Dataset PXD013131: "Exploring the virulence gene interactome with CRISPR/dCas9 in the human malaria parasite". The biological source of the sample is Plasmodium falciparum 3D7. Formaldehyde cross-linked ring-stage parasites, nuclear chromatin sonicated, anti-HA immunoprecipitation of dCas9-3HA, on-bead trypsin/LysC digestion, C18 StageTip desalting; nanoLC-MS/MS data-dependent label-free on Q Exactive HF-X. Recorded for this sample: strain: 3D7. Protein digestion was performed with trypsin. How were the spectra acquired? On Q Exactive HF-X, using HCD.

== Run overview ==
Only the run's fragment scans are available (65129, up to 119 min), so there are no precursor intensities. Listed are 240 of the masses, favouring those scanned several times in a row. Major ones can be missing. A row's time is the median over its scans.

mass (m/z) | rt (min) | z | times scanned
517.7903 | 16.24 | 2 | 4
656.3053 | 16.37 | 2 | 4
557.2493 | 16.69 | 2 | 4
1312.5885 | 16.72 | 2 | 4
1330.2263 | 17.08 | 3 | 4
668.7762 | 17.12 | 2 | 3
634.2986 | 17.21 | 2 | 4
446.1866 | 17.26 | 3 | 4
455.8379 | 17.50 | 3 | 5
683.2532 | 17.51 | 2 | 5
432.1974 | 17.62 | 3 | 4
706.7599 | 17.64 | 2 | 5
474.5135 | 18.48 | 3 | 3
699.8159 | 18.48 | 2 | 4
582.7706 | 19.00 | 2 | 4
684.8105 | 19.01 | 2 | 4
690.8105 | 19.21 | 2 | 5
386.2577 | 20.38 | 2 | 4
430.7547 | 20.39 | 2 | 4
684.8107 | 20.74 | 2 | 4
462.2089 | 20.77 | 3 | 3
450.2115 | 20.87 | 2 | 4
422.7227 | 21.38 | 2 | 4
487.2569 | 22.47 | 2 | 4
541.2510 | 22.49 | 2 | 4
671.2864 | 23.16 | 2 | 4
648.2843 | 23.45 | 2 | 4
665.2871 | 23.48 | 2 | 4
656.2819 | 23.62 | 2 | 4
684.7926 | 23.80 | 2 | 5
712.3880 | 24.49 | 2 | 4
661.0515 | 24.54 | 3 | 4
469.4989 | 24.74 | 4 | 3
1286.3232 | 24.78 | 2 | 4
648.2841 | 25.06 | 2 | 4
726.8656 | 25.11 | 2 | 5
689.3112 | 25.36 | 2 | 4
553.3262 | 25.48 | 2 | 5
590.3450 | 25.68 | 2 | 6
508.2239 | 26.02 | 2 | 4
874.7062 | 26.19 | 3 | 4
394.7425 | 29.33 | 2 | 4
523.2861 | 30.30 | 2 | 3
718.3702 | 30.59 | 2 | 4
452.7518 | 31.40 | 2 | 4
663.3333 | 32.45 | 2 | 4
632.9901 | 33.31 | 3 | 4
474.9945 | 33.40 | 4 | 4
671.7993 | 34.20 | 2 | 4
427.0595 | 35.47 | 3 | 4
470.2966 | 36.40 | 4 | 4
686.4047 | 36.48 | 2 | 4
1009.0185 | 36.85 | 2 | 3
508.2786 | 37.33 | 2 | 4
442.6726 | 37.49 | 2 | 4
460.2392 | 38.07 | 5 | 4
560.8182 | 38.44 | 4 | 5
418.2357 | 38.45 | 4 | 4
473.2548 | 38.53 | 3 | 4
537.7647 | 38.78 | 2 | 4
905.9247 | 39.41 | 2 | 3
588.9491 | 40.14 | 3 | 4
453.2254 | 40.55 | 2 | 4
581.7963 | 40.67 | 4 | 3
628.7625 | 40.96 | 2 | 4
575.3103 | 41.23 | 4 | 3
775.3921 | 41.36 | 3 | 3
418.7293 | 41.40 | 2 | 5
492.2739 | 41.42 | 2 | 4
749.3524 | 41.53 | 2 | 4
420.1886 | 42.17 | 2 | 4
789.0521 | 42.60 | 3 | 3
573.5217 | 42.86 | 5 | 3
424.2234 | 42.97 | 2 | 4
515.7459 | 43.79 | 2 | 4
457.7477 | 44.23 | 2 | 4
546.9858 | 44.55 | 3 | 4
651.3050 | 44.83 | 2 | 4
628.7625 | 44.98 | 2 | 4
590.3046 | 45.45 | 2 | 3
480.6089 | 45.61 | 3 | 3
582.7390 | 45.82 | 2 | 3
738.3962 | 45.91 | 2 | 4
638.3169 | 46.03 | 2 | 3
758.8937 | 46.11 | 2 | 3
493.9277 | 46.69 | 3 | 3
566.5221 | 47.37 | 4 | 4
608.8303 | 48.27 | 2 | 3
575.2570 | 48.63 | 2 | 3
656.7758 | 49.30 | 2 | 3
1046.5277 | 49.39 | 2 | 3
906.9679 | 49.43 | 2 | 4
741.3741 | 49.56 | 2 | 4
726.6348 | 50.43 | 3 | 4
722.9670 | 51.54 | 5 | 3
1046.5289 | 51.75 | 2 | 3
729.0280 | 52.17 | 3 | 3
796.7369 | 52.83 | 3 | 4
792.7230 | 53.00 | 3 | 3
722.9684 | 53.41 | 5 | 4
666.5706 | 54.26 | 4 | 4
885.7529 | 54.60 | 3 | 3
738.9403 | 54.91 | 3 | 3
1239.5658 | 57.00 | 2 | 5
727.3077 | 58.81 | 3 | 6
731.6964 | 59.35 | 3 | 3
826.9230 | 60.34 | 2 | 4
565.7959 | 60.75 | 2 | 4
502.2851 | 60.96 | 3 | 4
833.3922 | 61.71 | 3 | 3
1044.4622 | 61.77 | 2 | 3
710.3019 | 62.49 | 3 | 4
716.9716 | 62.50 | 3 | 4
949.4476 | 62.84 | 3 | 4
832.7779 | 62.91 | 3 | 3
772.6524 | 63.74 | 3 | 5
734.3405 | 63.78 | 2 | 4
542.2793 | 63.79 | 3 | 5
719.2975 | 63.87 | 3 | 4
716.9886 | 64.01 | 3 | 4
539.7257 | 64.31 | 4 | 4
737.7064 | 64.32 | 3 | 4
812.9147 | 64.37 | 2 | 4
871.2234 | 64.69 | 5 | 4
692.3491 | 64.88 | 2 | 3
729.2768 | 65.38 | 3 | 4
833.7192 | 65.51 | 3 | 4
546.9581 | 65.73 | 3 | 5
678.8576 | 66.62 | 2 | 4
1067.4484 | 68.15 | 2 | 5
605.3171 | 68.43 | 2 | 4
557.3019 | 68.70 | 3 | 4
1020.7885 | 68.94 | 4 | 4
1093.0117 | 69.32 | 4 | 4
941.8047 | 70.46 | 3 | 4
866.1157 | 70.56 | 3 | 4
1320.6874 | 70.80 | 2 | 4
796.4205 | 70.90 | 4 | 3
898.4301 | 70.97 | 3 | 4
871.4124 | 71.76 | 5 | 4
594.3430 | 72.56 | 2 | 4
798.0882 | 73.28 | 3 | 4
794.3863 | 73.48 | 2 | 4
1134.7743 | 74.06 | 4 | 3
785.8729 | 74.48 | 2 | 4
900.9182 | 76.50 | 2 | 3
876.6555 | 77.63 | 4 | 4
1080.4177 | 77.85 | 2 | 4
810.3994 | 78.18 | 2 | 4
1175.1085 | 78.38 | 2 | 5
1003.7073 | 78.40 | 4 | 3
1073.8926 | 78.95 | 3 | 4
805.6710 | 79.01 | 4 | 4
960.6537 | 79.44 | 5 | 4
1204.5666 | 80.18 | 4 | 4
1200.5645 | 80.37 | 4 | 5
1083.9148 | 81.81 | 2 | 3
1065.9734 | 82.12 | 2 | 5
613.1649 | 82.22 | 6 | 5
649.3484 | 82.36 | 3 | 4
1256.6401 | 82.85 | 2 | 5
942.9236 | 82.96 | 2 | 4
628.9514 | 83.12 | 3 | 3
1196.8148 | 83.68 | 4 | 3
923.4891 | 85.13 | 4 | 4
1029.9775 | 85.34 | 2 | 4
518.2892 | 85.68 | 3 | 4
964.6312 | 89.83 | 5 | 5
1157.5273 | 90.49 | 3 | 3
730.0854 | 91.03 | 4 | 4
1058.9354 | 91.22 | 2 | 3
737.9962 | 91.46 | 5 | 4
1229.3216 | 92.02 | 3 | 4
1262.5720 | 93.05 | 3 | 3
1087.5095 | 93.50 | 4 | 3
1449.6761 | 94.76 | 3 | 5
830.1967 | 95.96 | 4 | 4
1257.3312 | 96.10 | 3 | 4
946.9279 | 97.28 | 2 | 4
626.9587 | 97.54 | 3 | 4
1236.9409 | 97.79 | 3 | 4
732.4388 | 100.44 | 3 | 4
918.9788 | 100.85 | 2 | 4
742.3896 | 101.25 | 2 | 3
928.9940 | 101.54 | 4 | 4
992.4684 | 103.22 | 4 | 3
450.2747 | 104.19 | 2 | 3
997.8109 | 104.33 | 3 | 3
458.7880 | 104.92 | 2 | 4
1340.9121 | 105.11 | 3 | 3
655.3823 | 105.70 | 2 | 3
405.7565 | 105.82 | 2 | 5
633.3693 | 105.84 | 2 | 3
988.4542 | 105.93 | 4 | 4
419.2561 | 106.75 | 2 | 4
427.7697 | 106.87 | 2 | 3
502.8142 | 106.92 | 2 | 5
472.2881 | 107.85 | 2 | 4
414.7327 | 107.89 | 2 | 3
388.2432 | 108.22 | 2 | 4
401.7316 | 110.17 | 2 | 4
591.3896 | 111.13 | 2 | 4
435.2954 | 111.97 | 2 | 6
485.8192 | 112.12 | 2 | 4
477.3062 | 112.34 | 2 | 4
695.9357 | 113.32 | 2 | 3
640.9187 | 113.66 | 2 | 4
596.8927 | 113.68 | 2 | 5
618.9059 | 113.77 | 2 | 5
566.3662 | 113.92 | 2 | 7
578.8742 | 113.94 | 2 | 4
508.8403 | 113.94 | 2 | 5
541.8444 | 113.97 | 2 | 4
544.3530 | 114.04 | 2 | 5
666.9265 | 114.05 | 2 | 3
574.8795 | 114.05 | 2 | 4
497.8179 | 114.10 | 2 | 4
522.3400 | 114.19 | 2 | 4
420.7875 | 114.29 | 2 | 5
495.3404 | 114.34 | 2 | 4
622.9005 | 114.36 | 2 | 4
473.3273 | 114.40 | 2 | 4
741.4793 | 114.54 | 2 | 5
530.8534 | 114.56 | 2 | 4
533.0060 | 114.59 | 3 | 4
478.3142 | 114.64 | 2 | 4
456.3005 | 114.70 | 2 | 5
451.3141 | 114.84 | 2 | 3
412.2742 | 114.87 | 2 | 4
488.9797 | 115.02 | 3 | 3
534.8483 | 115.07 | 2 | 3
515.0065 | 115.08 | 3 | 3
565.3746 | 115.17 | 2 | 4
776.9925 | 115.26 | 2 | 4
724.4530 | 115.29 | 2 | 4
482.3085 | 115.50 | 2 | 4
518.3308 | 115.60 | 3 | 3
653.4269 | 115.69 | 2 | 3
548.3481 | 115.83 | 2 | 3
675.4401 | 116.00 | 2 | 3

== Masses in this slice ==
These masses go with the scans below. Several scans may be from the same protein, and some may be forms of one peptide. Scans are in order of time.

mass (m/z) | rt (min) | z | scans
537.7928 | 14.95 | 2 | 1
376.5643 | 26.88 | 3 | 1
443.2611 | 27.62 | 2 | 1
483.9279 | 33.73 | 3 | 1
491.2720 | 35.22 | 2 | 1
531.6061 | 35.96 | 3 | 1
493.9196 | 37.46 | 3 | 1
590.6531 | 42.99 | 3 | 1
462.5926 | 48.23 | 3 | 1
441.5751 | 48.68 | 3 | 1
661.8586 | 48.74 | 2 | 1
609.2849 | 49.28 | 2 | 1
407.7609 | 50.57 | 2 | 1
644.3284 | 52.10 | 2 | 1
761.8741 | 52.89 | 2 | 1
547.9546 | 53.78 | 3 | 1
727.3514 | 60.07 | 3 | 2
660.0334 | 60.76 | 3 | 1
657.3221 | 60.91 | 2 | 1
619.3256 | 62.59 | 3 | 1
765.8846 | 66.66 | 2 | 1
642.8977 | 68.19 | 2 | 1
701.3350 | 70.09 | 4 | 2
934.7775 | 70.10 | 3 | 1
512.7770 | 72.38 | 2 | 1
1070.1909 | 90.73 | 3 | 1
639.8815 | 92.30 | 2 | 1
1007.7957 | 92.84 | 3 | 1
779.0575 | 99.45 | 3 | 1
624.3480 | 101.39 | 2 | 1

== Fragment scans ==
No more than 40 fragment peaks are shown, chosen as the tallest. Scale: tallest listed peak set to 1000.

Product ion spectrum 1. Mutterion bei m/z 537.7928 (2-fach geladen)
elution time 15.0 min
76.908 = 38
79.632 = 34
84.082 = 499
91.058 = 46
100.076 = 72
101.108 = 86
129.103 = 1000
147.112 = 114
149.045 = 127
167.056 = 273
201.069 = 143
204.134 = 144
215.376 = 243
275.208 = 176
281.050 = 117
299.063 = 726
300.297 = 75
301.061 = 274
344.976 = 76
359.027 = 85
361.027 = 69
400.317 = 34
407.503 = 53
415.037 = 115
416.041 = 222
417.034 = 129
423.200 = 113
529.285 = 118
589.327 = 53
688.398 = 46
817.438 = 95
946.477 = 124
Fragment annotation:
y1 +K 147.112
y2 +G 204.134
y5 +KQE 589.327
y6 +V 688.398
y7 +E 817.438
y8 +E 946.477
y1-H2O 129.103
a1 101.108
parent-NH3^2 529.285
immonium K-NH3 84.082
Call: KEEVKQEGK
Match confidence: 0.90
From: Plasmodium RESA N-terminal domain-containing protein (PF3D7_0402000, Q8I206)

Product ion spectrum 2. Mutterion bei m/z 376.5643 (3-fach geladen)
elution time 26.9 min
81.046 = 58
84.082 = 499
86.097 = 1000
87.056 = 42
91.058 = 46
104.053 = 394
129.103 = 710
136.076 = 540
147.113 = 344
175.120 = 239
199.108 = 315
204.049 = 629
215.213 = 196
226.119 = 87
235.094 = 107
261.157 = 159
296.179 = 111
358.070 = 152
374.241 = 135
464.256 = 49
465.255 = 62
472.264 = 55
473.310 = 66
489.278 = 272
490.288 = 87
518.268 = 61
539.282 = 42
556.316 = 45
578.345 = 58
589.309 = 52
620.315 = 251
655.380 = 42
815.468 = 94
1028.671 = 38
Fragment annotation:
y1 +K 147.113
y2 +N 261.157
y3 +L 374.241
y4 +V 473.310
y7 +ENV 815.468
b5 556.316
b6 +V 655.380
y1-H2O 129.103
b5-NH3 539.282
immonium K-NH3 84.082
immonium L/I 86.097
immonium N 87.056
Call: LAKENVVLNK
Match confidence: 0.99
From: Eukaryotic translation initiation factor 3 subunit A (PF3D7_1212700, Q8I5S6)

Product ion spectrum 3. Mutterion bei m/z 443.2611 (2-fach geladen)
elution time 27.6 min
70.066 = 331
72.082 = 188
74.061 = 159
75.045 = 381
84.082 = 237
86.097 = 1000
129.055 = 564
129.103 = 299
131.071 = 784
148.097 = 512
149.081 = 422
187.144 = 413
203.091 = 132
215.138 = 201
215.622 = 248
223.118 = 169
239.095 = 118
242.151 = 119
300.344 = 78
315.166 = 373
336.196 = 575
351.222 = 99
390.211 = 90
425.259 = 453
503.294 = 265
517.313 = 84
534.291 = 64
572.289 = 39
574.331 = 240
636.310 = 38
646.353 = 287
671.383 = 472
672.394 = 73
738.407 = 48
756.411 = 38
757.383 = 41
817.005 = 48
Fragment annotation:
y3 +QSR 390.211
y4 +I 503.294
y5 +A 574.331
y6 +P 671.383
y6^2 336.196
b2 +IT 215.138
a2 187.144
immonium P 70.066
immonium T 74.061
immonium L/I 86.097
Call: ITPAIQSR
Match confidence: 0.98
From: Replication factor C subunit 3, putative (PF3D7_1463200, Q8IKK4)

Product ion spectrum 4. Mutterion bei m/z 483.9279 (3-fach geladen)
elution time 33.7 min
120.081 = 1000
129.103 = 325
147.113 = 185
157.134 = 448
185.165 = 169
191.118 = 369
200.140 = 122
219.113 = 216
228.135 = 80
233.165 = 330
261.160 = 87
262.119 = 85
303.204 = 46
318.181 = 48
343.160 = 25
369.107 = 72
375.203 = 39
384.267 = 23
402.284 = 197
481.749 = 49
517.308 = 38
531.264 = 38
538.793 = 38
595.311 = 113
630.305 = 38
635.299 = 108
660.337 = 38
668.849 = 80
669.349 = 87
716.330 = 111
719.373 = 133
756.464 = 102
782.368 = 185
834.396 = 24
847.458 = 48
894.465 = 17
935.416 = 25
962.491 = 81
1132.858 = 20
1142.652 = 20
Fragment annotation:
y1 +K 147.113
y3 +VR 402.284
y4 +D 517.308
y6 +SD 719.373
y7 +K 847.458
y8 +D 962.491
y8^2 481.749
y10^2 +NL 595.311
y11^2 +F 668.849
b2 +LF 261.160
b3 +N 375.203
y1-H2O 129.103
y11-NH3^2 660.337
a2 233.165
internal NL-CO 200.140
internal NL 228.135
internal FN 262.119
internal NLD 343.160
immonium F 120.081
y11^2+i 669.349
Call: LFNLDKSDDVRK
Match confidence: 0.99
From: 40S ribosomal protein S6 (PF3D7_1342000, Q8IDR9)

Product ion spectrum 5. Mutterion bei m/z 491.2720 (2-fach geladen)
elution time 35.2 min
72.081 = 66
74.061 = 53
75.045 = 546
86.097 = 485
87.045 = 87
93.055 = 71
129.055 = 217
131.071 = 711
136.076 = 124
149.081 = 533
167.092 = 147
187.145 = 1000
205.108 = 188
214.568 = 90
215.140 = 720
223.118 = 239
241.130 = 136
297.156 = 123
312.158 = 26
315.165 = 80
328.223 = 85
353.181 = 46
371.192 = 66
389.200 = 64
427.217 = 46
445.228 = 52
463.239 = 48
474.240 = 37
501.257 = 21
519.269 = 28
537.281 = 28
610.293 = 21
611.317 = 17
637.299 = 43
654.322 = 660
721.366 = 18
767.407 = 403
Fragment annotation: none made
Call: no peptide assigned

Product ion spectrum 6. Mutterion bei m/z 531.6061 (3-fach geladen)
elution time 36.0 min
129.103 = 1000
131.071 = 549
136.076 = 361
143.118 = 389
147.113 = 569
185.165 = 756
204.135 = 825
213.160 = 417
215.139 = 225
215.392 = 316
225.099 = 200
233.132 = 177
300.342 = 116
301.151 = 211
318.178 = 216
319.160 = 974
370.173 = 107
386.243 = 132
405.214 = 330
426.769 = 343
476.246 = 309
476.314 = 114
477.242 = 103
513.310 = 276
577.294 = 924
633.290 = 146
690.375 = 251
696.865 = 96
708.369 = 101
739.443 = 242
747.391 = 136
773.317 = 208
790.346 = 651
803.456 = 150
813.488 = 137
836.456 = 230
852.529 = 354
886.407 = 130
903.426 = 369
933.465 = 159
Fragment annotation:
y1 +K 147.113
y2 +G 204.135
y3 +N 318.178
y4 +S 405.214
y5 +A 476.246
y6 +T 577.294
y7 +I 690.375
y8 +I 803.456
b7 790.346
b8 +I 903.426
y1-H2O 129.103
y3-NH3 301.151
b7-NH3 773.317
b8-NH3 886.407
internal IT 215.139
immonium Y 136.076
Call: NSYRPGDIITASNGK
Match confidence: 0.99
From: Leucine aminopeptidase (LAP, Q8IL11)

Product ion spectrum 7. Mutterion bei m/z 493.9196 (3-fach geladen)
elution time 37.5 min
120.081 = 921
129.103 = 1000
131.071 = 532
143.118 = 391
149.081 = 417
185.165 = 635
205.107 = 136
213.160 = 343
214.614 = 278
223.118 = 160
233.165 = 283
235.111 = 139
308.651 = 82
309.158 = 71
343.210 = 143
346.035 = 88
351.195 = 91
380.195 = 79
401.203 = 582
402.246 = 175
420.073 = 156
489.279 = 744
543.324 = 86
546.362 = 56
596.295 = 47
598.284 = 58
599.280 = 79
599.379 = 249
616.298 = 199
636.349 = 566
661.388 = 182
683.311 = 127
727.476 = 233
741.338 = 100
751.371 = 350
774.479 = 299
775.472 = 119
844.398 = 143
Fragment annotation:
y3 +NLR 402.246
y4 +S 489.279
y5 +F 636.349
y6 +D 751.371
b2^2 +KK 129.103
b5 +EDD 616.298
b5^2 308.651
b7 +LD 844.398
b5-H2O 598.284
immonium F 120.081
Call: KKEDDLDFSNLR
Match confidence: 0.99
From: Uncharacterized protein PF3D7_1120000 (PF11_0207, Q8IIG7)

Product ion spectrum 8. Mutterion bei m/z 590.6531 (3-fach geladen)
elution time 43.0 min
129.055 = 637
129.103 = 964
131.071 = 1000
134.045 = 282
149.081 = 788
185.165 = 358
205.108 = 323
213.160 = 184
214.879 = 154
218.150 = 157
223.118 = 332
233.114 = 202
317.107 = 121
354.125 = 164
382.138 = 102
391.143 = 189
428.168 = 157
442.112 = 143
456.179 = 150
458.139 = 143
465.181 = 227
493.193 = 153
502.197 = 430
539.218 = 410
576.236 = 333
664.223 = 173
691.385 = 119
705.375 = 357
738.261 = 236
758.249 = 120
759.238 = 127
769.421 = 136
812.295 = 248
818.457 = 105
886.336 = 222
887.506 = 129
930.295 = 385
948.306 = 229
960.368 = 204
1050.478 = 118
Fragment annotation:
y2 +AK 218.150
y6 705.375
y7 +L 818.457
b7 691.385
y1-H2O 129.103
Call: KTFSGIGFNLTEKEAK
Match confidence: 0.90
From: Rhoptry-associated protein 1 (PF3D7_1410400, Q8ILZ1)

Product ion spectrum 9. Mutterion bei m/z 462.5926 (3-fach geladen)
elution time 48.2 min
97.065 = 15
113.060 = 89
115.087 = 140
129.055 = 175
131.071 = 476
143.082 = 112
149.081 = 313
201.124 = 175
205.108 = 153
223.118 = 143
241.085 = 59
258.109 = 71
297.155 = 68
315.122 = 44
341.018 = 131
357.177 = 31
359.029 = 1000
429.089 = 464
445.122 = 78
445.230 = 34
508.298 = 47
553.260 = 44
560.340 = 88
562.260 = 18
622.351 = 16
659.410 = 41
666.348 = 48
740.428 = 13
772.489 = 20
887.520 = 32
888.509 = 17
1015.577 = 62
Fragment annotation:
y5 560.340
y6 +V 659.410
y7 +L 772.489
y8 +D 887.520
y10 +GA 1015.577
y10^2 508.298
y12^2 +DI 622.351
b2 +AA 143.082
b3 +D 258.109
a2 115.087
Call: AADIGADLVGKVEK
Match confidence: 0.90
From: H(+)-exporting diphosphatase (PF3D7_1235200, Q8I570)

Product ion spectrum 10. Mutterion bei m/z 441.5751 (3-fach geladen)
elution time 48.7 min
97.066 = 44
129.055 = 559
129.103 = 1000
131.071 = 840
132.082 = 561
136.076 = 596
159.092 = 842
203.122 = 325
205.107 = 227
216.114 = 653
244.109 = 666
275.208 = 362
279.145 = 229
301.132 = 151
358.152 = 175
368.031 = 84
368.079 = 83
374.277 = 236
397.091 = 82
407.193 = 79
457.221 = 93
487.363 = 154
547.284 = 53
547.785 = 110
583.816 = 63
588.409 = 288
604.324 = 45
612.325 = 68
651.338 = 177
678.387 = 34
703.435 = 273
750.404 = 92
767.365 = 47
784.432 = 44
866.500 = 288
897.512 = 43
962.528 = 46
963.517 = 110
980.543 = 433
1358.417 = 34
Fragment annotation:
y2 +KK 275.208
y3 +V 374.277
y4 +L 487.363
y5 +T 588.409
y6 +D 703.435
y7 +Y 866.500
y8 +N 980.543
y9^2 +W 583.816
y10^2 +G 612.325
b4 457.221
y8-H2O 962.528
y8-NH3 963.517
a2 129.103
internal GW-CO 216.114
internal GW 244.109
internal WN 301.132
internal GWN 358.152
immonium Y 136.076
immonium W 159.092
Call: VGWNYDTLVKK
Match confidence: 0.99
From: 60S ribosomal protein L13, putative (PF3D7_1004000, Q8IJZ7)

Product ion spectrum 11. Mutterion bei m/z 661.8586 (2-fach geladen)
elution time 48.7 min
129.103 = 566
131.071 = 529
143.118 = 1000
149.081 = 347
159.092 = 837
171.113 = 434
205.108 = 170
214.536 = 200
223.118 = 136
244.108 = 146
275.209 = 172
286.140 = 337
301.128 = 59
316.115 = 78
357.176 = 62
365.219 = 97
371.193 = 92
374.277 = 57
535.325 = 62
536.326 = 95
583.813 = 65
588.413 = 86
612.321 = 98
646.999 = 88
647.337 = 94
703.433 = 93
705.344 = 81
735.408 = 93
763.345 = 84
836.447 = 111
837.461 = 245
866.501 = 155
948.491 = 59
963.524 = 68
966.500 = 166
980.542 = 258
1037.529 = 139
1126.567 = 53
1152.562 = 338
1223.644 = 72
The same neutral mass as scan 10, at another charge and at about the same time. Recurring here: that scan's y2, y3, y5, y6, y7, y8, y9^2 and y10^2.
Fragment annotation:
y2 +KK 275.209
y3 +V 374.277
y5 +TL 588.413
y6 +D 703.433
y7 +Y 866.501
y8 +N 980.542
y9^2 +W 583.813
y10 +G 1223.644
y10^2 612.321
y8-NH3 963.524
a2 129.103
immonium W 159.092
Call: VGWNYDTLVKK
Match confidence: 0.99
From: 60S ribosomal protein L13, putative (PF3D7_1004000, Q8IJZ7)

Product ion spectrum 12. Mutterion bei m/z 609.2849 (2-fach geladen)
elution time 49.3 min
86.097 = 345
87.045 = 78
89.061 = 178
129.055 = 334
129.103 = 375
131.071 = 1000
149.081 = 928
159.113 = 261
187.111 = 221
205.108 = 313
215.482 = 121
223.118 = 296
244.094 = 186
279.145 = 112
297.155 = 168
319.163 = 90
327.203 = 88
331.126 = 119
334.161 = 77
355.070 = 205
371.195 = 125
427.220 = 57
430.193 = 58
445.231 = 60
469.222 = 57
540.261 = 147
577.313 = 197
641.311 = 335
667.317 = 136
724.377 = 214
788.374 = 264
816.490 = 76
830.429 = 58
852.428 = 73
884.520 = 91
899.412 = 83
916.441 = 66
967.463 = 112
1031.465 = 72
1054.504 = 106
Fragment annotation:
y3 +M(+15.99)FR 469.222
y4 +A 540.261
y5 +T 641.311
y6 +F 788.374
y7 +Q 916.441
y8 +D 1031.465
b2 +VS 187.111
b4 +DQ 430.193
y5-CH4SO 577.313
y6-CH4SO 724.377
y7-NH3 899.412
y8-CH4SO 967.463
y9-CH4SO 1054.504
a2 159.113
Call: VSDQFTAM(+15.99)FR
Match confidence: 0.99
From: Tubulin beta chain (PF10_0084, Q7KQL5) (or a close relative)

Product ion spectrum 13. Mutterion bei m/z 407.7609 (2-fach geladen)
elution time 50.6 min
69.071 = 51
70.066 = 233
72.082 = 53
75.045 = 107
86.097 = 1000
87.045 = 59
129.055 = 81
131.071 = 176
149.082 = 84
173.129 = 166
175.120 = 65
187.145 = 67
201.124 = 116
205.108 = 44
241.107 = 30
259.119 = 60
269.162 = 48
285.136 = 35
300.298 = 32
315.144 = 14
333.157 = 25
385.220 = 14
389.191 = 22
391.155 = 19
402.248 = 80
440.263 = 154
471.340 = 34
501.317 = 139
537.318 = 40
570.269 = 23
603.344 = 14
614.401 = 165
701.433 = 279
Fragment annotation:
y1 +R 175.120
y3 +NL 402.248
y4 +V 501.317
y5 +L 614.401
y6 +S 701.433
b2 +IS 201.124
y3-NH3 385.220
a2 173.129
immonium V 72.082
immonium L/I 86.097
Call: ISLVNLR
Match confidence: 0.98
From: Replication protein A1, small (PF3D7_0904800, Q8I3A1)

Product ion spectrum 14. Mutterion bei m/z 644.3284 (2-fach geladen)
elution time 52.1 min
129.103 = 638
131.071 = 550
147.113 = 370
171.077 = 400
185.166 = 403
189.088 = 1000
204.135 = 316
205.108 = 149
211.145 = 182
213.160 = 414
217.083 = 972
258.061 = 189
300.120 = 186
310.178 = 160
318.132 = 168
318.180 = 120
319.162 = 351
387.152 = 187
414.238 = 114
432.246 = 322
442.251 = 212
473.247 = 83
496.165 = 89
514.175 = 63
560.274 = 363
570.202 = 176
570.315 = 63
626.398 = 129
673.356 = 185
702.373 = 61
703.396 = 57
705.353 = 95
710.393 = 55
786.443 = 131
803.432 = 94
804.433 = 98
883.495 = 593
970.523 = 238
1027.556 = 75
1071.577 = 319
Fragment annotation:
y1 +K 147.113
y2 +Y 310.178
y4 +SY 560.274
y5 +I 673.356
y6 +L 786.443
y7 +P 883.495
y7^2 442.251
y8 +S 970.523
y9 +T 1071.577
b2 +SE 217.083
b3 +T 318.132
y1-H2O 129.103
b3-H2O 300.120
b4-H2O 387.152
a2 189.088
internal PL 211.145
Call: SETSPLISYYK
Match confidence: 0.99
From: Adenylate kinase 1 (AK1, Q8IJV6)

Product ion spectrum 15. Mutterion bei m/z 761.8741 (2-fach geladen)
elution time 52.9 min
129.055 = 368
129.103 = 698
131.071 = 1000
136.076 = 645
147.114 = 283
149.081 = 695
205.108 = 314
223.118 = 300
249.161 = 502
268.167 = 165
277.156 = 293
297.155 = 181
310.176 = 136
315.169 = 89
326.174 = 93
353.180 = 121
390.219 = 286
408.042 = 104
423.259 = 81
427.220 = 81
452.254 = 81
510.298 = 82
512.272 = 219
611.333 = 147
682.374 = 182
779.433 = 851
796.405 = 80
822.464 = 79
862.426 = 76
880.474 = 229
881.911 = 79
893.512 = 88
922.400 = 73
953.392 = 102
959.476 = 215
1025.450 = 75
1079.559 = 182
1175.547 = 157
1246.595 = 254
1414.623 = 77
Fragment annotation:
y1 +K 147.114
y3 +YL 423.259
y4 +S 510.298
y8 959.476
y10 +SE 1175.547
y11 +A 1246.595
b2 +LY 277.156
y1-H2O 129.103
a2 249.161
immonium Y 136.076
Call: LYASEGTYQSYLK
Match confidence: 0.98
From: Splicing factor 3A subunit 3, putative (PF3D7_0924700, Q8I2R0)

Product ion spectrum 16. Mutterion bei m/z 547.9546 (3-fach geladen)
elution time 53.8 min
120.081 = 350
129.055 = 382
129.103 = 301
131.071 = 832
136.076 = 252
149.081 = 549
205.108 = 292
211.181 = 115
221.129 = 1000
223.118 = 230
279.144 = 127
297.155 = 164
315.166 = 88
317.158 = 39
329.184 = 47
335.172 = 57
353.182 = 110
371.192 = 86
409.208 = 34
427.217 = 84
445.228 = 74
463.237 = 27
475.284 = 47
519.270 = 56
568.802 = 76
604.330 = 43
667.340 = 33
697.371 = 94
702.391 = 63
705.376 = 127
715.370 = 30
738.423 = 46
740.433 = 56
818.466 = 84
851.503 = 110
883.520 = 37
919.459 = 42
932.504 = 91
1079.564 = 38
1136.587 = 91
Fragment annotation:
y4 475.284
y5 +E 604.330
y6 +T 705.376
y7 +L 818.466
y8 +N 932.504
y9 +F 1079.564
y10 +G 1136.587
y10^2 568.802
y13^2 +SGI 697.371
y1-H2O 129.103
y3-H2O 329.184
b9-H2O 919.459
a2 221.129
internal SGIG 315.166
immonium F 120.081
Call: TFSGIGFNLTEKEAK
Match confidence: 0.99
From: Rhoptry-associated protein 1 (PF3D7_1410400, Q8ILZ1)

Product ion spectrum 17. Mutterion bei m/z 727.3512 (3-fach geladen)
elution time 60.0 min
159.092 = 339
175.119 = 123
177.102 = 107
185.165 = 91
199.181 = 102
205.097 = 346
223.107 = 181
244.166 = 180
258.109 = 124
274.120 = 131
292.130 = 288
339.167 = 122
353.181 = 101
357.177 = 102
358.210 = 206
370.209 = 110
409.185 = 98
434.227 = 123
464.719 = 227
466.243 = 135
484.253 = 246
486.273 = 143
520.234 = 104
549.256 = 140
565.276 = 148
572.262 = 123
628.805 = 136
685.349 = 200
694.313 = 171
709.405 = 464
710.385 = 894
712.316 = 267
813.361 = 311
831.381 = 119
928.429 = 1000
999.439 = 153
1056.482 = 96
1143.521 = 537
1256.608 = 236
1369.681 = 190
Fragment annotation:
y1 +R 175.119
y4 +FNE 565.276
y5 +E 694.313
y6 +H 831.381
y7 +P 928.429
y7^2 464.719
y8 +Q 1056.482
y9 +S 1143.521
y9^2 572.262
y10 +I 1256.608
y10^2 628.805
y11 +L 1369.681
y11^2 685.349
b2 +FG 205.097
b3 +S 292.130
y6-H2O 813.361
y8-NH3^2 520.234
b3-H2O 274.120
a2 177.102
internal EQ 258.109
internal EQV-H2O 339.167
internal EQV 357.177
Call: FGSYEQVLISQPHEFNER
Match confidence: 0.99
From: Plasmodium RESA N-terminal domain-containing protein (PF3D7_0402000, Q8I206)

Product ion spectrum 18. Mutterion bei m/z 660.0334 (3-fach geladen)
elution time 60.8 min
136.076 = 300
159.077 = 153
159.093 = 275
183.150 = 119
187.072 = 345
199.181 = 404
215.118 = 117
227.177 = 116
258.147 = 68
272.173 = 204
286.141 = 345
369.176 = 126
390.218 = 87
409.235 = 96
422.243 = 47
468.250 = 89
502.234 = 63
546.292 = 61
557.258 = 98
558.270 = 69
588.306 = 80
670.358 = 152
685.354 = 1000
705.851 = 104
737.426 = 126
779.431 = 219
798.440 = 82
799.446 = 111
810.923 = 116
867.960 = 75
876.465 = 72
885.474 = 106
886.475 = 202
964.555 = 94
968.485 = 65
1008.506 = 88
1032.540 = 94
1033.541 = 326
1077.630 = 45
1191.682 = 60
Fragment annotation:
y6 737.426
y8 +NL 964.555
y9 +I 1077.630
y10 +N 1191.682
y15^2 876.465
b2 +II 227.177
y15-NH3^2 867.960
a2 199.181
immonium Y 136.076
Call: IIETSDKNINLSLNYIK
Match confidence: 0.90
From: 60S ribosomal subunit protein L24, putative (PF3D7_0506100, Q8I441)
Probable second peptide in the scan: DAVFSLPPTNEK (2+), giving b2 187.072, b3 286.141, y5 588.306, y6 685.354, y7 798.440, y8 885.474, y9 1032.540

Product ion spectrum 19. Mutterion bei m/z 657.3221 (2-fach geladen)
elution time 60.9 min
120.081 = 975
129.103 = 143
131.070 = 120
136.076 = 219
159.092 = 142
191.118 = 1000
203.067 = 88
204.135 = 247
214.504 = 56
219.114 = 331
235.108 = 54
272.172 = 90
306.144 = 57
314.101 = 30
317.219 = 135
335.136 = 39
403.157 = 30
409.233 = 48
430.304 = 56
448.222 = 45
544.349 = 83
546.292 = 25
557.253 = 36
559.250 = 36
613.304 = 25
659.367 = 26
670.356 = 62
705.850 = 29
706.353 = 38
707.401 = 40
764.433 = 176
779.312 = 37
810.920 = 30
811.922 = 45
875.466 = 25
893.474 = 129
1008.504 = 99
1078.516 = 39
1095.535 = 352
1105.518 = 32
Fragment annotation:
y2 +GK 204.135
y3 +L 317.219
y4 +L 430.304
y5 +N 544.349
y7 +GY 764.433
y8 +E 893.474
y9 +D 1008.504
y10 +S 1095.535
b2 +AF 219.114
b3 +S 306.144
y1-H2O 129.103
y8-H2O 875.466
y10-NH3 1078.516
a2 191.118
internal SD 203.067
internal FS 235.108
internal GYN 335.136
internal GYNL 448.222
immonium F 120.081
immonium Y 136.076
Call: AFSDEGYNLLGK
Match confidence: 0.99
From: Replication protein A1, small (PF3D7_0904800, Q8I3A1)

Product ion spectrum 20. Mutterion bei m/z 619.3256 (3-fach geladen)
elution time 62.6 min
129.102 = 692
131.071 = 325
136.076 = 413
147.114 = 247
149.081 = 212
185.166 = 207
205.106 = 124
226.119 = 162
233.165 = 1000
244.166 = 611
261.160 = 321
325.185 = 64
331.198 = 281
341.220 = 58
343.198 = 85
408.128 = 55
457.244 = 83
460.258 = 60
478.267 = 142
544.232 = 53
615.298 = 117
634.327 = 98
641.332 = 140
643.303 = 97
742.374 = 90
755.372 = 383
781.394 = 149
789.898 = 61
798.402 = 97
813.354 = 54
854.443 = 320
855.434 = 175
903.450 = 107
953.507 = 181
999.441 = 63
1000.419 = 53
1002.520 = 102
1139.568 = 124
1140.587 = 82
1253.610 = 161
Fragment annotation:
y1 +K 147.114
y2 +P 244.166
y3 +S 331.198
y4 +F 478.267
y5 +Y 641.332
y6 +N 755.372
y7 +V 854.443
y8 +V 953.507
y10 +GE 1139.568
y11 +N 1253.610
y14^2 +VDK 798.402
b2 +FL 261.160
b8 903.450
b9 +V 1002.520
b15^2 855.434
y1-H2O 129.102
y4-H2O 460.258
y14-NH3^2 789.898
b4-H2O 457.244
a2 233.165
internal VDK 343.198
immonium Y 136.076
Call: FLVDKNGEVVNYFSPK
Match confidence: 0.99
From: Glutathione peroxidase (PF3D7_1212000, Q8I5T2)

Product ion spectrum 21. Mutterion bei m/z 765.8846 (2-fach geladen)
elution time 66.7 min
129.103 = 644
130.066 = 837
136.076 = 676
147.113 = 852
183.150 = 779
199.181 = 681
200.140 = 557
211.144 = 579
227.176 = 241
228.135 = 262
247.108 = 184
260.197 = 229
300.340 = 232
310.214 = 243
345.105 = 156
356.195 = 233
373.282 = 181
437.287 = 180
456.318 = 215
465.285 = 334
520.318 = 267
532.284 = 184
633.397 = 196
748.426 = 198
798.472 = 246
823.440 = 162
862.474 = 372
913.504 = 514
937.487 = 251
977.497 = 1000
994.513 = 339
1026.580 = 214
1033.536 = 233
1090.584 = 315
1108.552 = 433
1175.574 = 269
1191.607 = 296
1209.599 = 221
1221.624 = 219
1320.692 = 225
Fragment annotation:
y1 +K 147.113
y9 1175.574
b2 +NL 228.135
b3 +Q 356.195
y1-H2O 129.103
y8-H2O 994.513
a2 200.140
immonium Y 136.076
Call: NLQYDNINFYVK
Match confidence: 0.90
From: Large ribosomal subunit nuclear export factor, putative (PF3D7_1457700, Q8IKQ3)

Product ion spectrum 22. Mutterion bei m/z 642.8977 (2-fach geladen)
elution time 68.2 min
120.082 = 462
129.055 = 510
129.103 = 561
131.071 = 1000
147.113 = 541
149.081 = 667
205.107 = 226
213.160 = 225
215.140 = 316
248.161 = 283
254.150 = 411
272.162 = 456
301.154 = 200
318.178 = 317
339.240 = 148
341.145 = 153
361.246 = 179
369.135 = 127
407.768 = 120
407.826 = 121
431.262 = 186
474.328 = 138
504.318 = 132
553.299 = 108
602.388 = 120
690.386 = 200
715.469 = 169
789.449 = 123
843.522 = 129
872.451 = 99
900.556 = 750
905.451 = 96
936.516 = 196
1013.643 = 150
Fragment annotation:
y1 +K 147.113
y2 +T 248.161
y3 +L 361.246
y4 +I 474.328
y5 +Q 602.388
y6 +L 715.469
y7 +Q 843.522
y8 +G 900.556
y9 +L 1013.643
b3 +LGT 272.162
y1-H2O 129.103
b3-H2O 254.150
b6-NH3 553.299
Call: LGTLGQLQILTK
Match confidence: 0.99
From: Serine/threonine protein kinase (PF3D7_1443000, Q8IL41)

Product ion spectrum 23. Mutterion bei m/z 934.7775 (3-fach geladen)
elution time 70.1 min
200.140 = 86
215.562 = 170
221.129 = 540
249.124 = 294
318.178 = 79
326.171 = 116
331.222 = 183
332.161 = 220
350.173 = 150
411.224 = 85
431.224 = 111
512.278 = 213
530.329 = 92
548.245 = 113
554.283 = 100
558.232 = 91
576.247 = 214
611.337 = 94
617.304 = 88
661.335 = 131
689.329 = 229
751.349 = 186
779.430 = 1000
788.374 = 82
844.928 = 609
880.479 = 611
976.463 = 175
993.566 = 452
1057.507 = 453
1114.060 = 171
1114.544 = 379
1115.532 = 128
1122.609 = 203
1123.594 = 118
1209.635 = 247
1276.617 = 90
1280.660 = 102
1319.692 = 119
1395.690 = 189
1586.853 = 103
Fragment annotation:
y2 +RR 331.222
y9^2 617.304
y14^2 844.928
y17^2 +YFD 1057.507
y18^2 +I 1114.060
y21^2 +TSH 1276.617
b5 576.247
b6 +I 689.329
b5-H2O 558.232
a6 661.335
Call: YSTSHIYFDPTVASYAYYNLDRR
Match confidence: 0.90
From: Rhoptry-associated protein 1 (PF3D7_1410400, Q8ILZ1)

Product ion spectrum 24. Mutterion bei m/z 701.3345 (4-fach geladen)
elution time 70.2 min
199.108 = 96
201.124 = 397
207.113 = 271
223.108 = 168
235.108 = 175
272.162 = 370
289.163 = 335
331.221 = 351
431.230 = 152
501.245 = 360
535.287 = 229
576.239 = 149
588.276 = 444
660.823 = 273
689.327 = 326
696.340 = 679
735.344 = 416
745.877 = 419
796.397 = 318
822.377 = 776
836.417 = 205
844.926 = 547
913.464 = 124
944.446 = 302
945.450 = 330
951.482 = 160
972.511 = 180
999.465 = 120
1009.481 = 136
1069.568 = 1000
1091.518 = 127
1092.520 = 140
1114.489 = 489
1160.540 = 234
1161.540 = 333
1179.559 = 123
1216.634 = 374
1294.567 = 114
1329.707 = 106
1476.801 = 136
Same neutral mass as scan 23, in a different charge state and at about the same time. The peaks in common include scan 23's b5, b6, y2 and y14^2.
Fragment annotation:
y2 +RR 331.221
y10^2 660.823
y11^2 +A 696.340
y12^2 +V 745.877
y13^2 +T 796.397
y14^2 +P 844.926
b5 576.239
b6 +I 689.327
b8 +YF 999.465
b9 +D 1114.489
y14-NH3^2 836.417
b11-H2O 1294.567
a2 223.108
internal TVA 272.162
Call: YSTSHIYFDPTVASYAYYNLDRR
Match confidence: 0.90
From: Rhoptry-associated protein 1 (PF3D7_1410400, Q8ILZ1)
Probable second peptide in the scan: SFIGHTSDVFSVSFSPDNR (3+), giving b2 235.108, y2 289.163, y4 501.245, y5 588.276, y6 735.344, y7 822.377, b9 944.446, b10 1091.518

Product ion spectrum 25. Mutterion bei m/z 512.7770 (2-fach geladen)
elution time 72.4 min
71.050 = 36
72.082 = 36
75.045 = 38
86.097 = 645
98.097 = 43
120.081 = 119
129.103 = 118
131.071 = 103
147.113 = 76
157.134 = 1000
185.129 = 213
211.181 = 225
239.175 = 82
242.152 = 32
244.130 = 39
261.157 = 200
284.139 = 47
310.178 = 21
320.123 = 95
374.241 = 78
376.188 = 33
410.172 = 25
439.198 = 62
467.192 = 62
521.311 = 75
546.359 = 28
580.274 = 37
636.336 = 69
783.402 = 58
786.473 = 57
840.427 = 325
Fragment annotation:
y1 +K 147.113
y2 +N 261.157
y3 +L 374.241
y4 +F 521.311
y5 +D 636.336
y6 +F 783.402
y7 +G 840.427
b2 +AL 185.129
b3 +G 242.152
y1-H2O 129.103
y2-NH3 244.130
a2 157.134
internal GFD 320.123
internal DFL 376.188
internal FDF 410.172
internal GFDF 467.192
immonium L/I 86.097
immonium F 120.081
Call: ALGFDFLNK
Match confidence: 0.99
From: Coatomer alpha subunit, putative (PF3D7_0606700, C6KSR5)

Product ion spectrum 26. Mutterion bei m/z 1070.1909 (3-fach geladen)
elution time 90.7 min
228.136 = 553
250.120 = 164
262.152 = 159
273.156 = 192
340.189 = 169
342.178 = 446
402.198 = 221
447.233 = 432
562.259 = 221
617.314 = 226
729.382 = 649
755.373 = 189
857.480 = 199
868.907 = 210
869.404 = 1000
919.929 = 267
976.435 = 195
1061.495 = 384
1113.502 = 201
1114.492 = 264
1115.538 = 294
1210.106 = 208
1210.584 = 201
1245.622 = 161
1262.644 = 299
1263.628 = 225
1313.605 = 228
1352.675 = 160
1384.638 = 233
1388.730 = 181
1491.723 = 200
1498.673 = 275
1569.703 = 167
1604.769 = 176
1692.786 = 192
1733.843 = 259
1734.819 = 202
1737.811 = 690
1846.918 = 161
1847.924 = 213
Fragment annotation:
y6 729.382
y7 +K 857.480
y10 +FEE 1262.644
y14 1733.843
y15 +I 1846.918
y23^2 1352.675
b2 +NI 228.136
b3 +N 342.178
b14 1604.769
y10-NH3 1245.622
internal PIE 340.189
y15+i 1847.924
Call: NINYNTATLEDIIENEVFEEKPIENEK
Match confidence: 0.90
From: Eukaryotic translation initiation factor 3 subunit A (PF3D7_1212700, Q8I5S6)

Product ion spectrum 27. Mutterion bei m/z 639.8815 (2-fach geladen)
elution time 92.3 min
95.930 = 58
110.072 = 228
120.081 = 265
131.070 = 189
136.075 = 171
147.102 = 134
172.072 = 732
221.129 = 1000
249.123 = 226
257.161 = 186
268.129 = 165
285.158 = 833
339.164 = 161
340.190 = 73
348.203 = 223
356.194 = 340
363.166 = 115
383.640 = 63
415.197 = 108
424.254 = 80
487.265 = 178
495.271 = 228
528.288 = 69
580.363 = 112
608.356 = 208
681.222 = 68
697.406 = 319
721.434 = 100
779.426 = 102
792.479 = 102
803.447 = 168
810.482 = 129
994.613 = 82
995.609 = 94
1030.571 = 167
Fragment annotation:
y4 487.265
y6 +PL 697.406
y7 +I 810.482
y9 +AI 994.613
b2 +NG 172.072
b3 +L 285.158
b4 +A 356.194
b3-NH3 268.129
b4-NH3 339.164
a3 257.161
internal PLH 348.203
internal PLHF 495.271
internal PLHFL 608.356
immonium H 110.072
immonium F 120.081
y9+i 995.609
Call: NGLAIIPLHFLA
Match confidence: 0.99
From: U3 small nucleolar RNA-interacting protein 2, putative (PF3D7_1226700, Q8I5F1)

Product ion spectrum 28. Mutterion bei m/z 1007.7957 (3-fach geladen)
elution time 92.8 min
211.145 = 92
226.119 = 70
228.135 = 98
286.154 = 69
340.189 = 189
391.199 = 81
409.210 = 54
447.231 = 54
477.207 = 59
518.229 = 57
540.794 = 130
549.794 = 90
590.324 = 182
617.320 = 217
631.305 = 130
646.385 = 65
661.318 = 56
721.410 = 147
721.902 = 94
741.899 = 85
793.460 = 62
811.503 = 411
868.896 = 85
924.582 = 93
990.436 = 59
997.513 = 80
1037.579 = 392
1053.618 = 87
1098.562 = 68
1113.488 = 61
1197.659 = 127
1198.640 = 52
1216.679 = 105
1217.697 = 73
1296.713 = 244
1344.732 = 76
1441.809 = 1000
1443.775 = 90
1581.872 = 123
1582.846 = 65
Fragment annotation:
y6 646.385
y7 +F 793.460
y9 +PF 1037.579
b2 +NL 228.135
b3 +Y 391.199
b9 1113.488
Call: NLYEDVYSEEKGDMYM(+15.99)PFFTVLGTR as its M+1 isotope
Match confidence: 0.55
Next best: NLYEDVYSEEKGDM(+15.99)YMPFFTVLGTR as its M+1 isotope (0.30)
These differ only in where the modification sits.
From: Glideosome-associated protein 50 (GAP50, Q8I2X3)

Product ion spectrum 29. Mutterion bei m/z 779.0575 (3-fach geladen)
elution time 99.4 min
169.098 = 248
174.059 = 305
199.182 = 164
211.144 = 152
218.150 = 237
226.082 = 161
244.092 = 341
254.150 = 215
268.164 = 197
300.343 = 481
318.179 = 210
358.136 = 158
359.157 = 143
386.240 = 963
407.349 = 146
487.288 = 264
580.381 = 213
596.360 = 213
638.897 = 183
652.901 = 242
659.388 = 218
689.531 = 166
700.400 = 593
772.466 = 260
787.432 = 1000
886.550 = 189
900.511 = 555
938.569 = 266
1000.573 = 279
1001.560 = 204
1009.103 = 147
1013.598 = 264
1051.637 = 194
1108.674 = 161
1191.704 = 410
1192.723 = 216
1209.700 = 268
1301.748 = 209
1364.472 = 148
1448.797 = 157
Fragment annotation:
y5 659.388
y6 +L 772.466
y8 +DL 1000.573
y11 +STI 1301.748
y12 +F 1448.797
b1 +(+42.01)-M 174.059
Call: (+42.01)-MNENLENFSTIDLLNELKR
Match confidence: 0.90
From: Adenylate kinase 1 (AK1, Q8IJV6)

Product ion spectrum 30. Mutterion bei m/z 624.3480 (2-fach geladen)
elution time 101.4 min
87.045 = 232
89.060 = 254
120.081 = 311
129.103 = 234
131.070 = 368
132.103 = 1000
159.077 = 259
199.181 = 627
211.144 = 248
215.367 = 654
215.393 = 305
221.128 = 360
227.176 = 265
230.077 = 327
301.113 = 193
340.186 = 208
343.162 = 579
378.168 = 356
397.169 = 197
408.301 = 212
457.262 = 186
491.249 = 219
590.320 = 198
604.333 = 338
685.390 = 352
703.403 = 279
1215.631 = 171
Fragment annotation:
y1 +L 132.103
b2 +LL 227.176
b4 +TE 457.262
b5 +F 604.333
b6 +V 703.403
b6-H2O 685.390
a2 199.181
internal NDA 301.113
internal LND 343.162
internal TEF 378.168
internal LTEF 491.249
immonium F 120.081
Call: LLTEFVLNDAL
Match confidence: 0.99
From: Leucine aminopeptidase (LAP, Q8IL11)

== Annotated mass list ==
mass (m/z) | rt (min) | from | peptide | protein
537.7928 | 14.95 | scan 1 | KEEVKQEGK | Plasmodium RESA N-terminal domain-containing protein (Q8I206)
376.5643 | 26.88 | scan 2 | LAKENVVLNK | Eukaryotic translation initiation factor 3 subunit A (Q8I5S6)
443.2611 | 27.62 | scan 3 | ITPAIQSR | Replication factor C subunit 3, putative (Q8IKK4)
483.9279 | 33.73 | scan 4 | LFNLDKSDDVRK | 40S ribosomal protein S6 (Q8IDR9)
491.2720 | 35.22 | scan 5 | unassigned | -
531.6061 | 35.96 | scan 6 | NSYRPGDIITASNGK | LAP
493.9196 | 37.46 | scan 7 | KKEDDLDFSNLR | PF11_0207
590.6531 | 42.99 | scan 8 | KTFSGIGFNLTEKEAK | Rhoptry-associated protein 1 (Q8ILZ1)
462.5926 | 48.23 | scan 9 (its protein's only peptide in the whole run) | AADIGADLVGKVEK | H(+)-exporting diphosphatase (Q8I570) (rests on one peptide)
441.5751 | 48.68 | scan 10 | VGWNYDTLVKK | 60S ribosomal protein L13, putative (Q8IJZ7)
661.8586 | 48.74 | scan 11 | VGWNYDTLVKK | 60S ribosomal protein L13, putative (Q8IJZ7)
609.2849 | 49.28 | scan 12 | VSDQFTAM(+15.99)FR | PF10_0084 (or a close relative)
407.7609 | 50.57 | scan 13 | ISLVNLR | Replication protein A1, small (Q8I3A1)
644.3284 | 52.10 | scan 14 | SETSPLISYYK | AK1
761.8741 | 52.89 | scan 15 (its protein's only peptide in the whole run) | LYASEGTYQSYLK | Splicing factor 3A subunit 3, putative (Q8I2R0) (rests on one peptide)
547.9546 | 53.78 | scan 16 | TFSGIGFNLTEKEAK | Rhoptry-associated protein 1 (Q8ILZ1)
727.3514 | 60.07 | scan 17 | FGSYEQVLISQPHEFNER | Plasmodium RESA N-terminal domain-containing protein (Q8I206)
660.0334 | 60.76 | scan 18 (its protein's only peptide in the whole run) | IIETSDKNINLSLNYIK | 60S ribosomal subunit protein L24, putative (Q8I441) (rests on one peptide)
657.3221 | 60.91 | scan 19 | AFSDEGYNLLGK | Replication protein A1, small (Q8I3A1)
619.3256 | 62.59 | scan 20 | FLVDKNGEVVNYFSPK | Glutathione peroxidase (Q8I5T2)
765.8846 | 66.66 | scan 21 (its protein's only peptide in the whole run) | NLQYDNINFYVK | Large ribosomal subunit nuclear export factor, putative (Q8IKQ3) (rests on one peptide)
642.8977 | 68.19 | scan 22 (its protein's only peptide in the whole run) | LGTLGQLQILTK | Serine/threonine protein kinase (Q8IL41) (rests on one peptide)
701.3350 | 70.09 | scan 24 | YSTSHIYFDPTVASYAYYNLDRR | Rhoptry-associated protein 1 (Q8ILZ1)
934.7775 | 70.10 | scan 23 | YSTSHIYFDPTVASYAYYNLDRR | Rhoptry-associated protein 1 (Q8ILZ1)
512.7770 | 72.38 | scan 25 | ALGFDFLNK | Coatomer alpha subunit, putative (C6KSR5)
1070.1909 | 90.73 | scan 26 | NINYNTATLEDIIENEVFEEKPIENEK | Eukaryotic translation initiation factor 3 subunit A (Q8I5S6)
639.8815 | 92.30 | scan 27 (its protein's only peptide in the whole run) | NGLAIIPLHFLA | U3 small nucleolar RNA-interacting protein 2, putative (Q8I5F1) (rests on one peptide)
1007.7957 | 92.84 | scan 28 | NLYEDVYSEEKGDMYM(+15.99)PFFTVLGTR as its M+1 isotope (site uncertain) | GAP50
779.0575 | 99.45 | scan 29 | (+42.01)-MNENLENFSTIDLLNELKR | AK1
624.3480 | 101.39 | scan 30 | LLTEFVLNDAL | LAP

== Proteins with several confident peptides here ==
- Scans 1 and 17: 2 peptides of Plasmodium RESA N-terminal domain-containing protein (PF3D7_0402000, Q8I206). These scans cover residues 222-239 and 327-335 of its 428 residues.
- Scans 2 and 26: 2 peptides of Eukaryotic translation initiation factor 3 subunit A (PF3D7_1212700, Q8I5S6). These scans cover residues 104-113 and 670-696 of its 1377 residues.
- Scans 6 and 30: 2 peptides of Leucine aminopeptidase (LAP, Q8IL11). These scans cover residues 437-451 and 595-605 of its 605 residues.
- Scans 8, 16, 23 and 24: 3 peptides of Rhoptry-associated protein 1 (PF3D7_1410400, Q8ILZ1). These scans cover residues 319-334 and 666-688 of its 782 residues.
- Scans 13 and 19: 2 peptides of Replication protein A1, small (PF3D7_0904800, Q8I3A1). These scans cover residues 122-128 and 378-389 of its 484 residues.
- Scans 14 and 29: 2 peptides of Adenylate kinase 1 (AK1, Q8IJV6). These scans cover residues 1-19 and 205-215 of its 242 residues.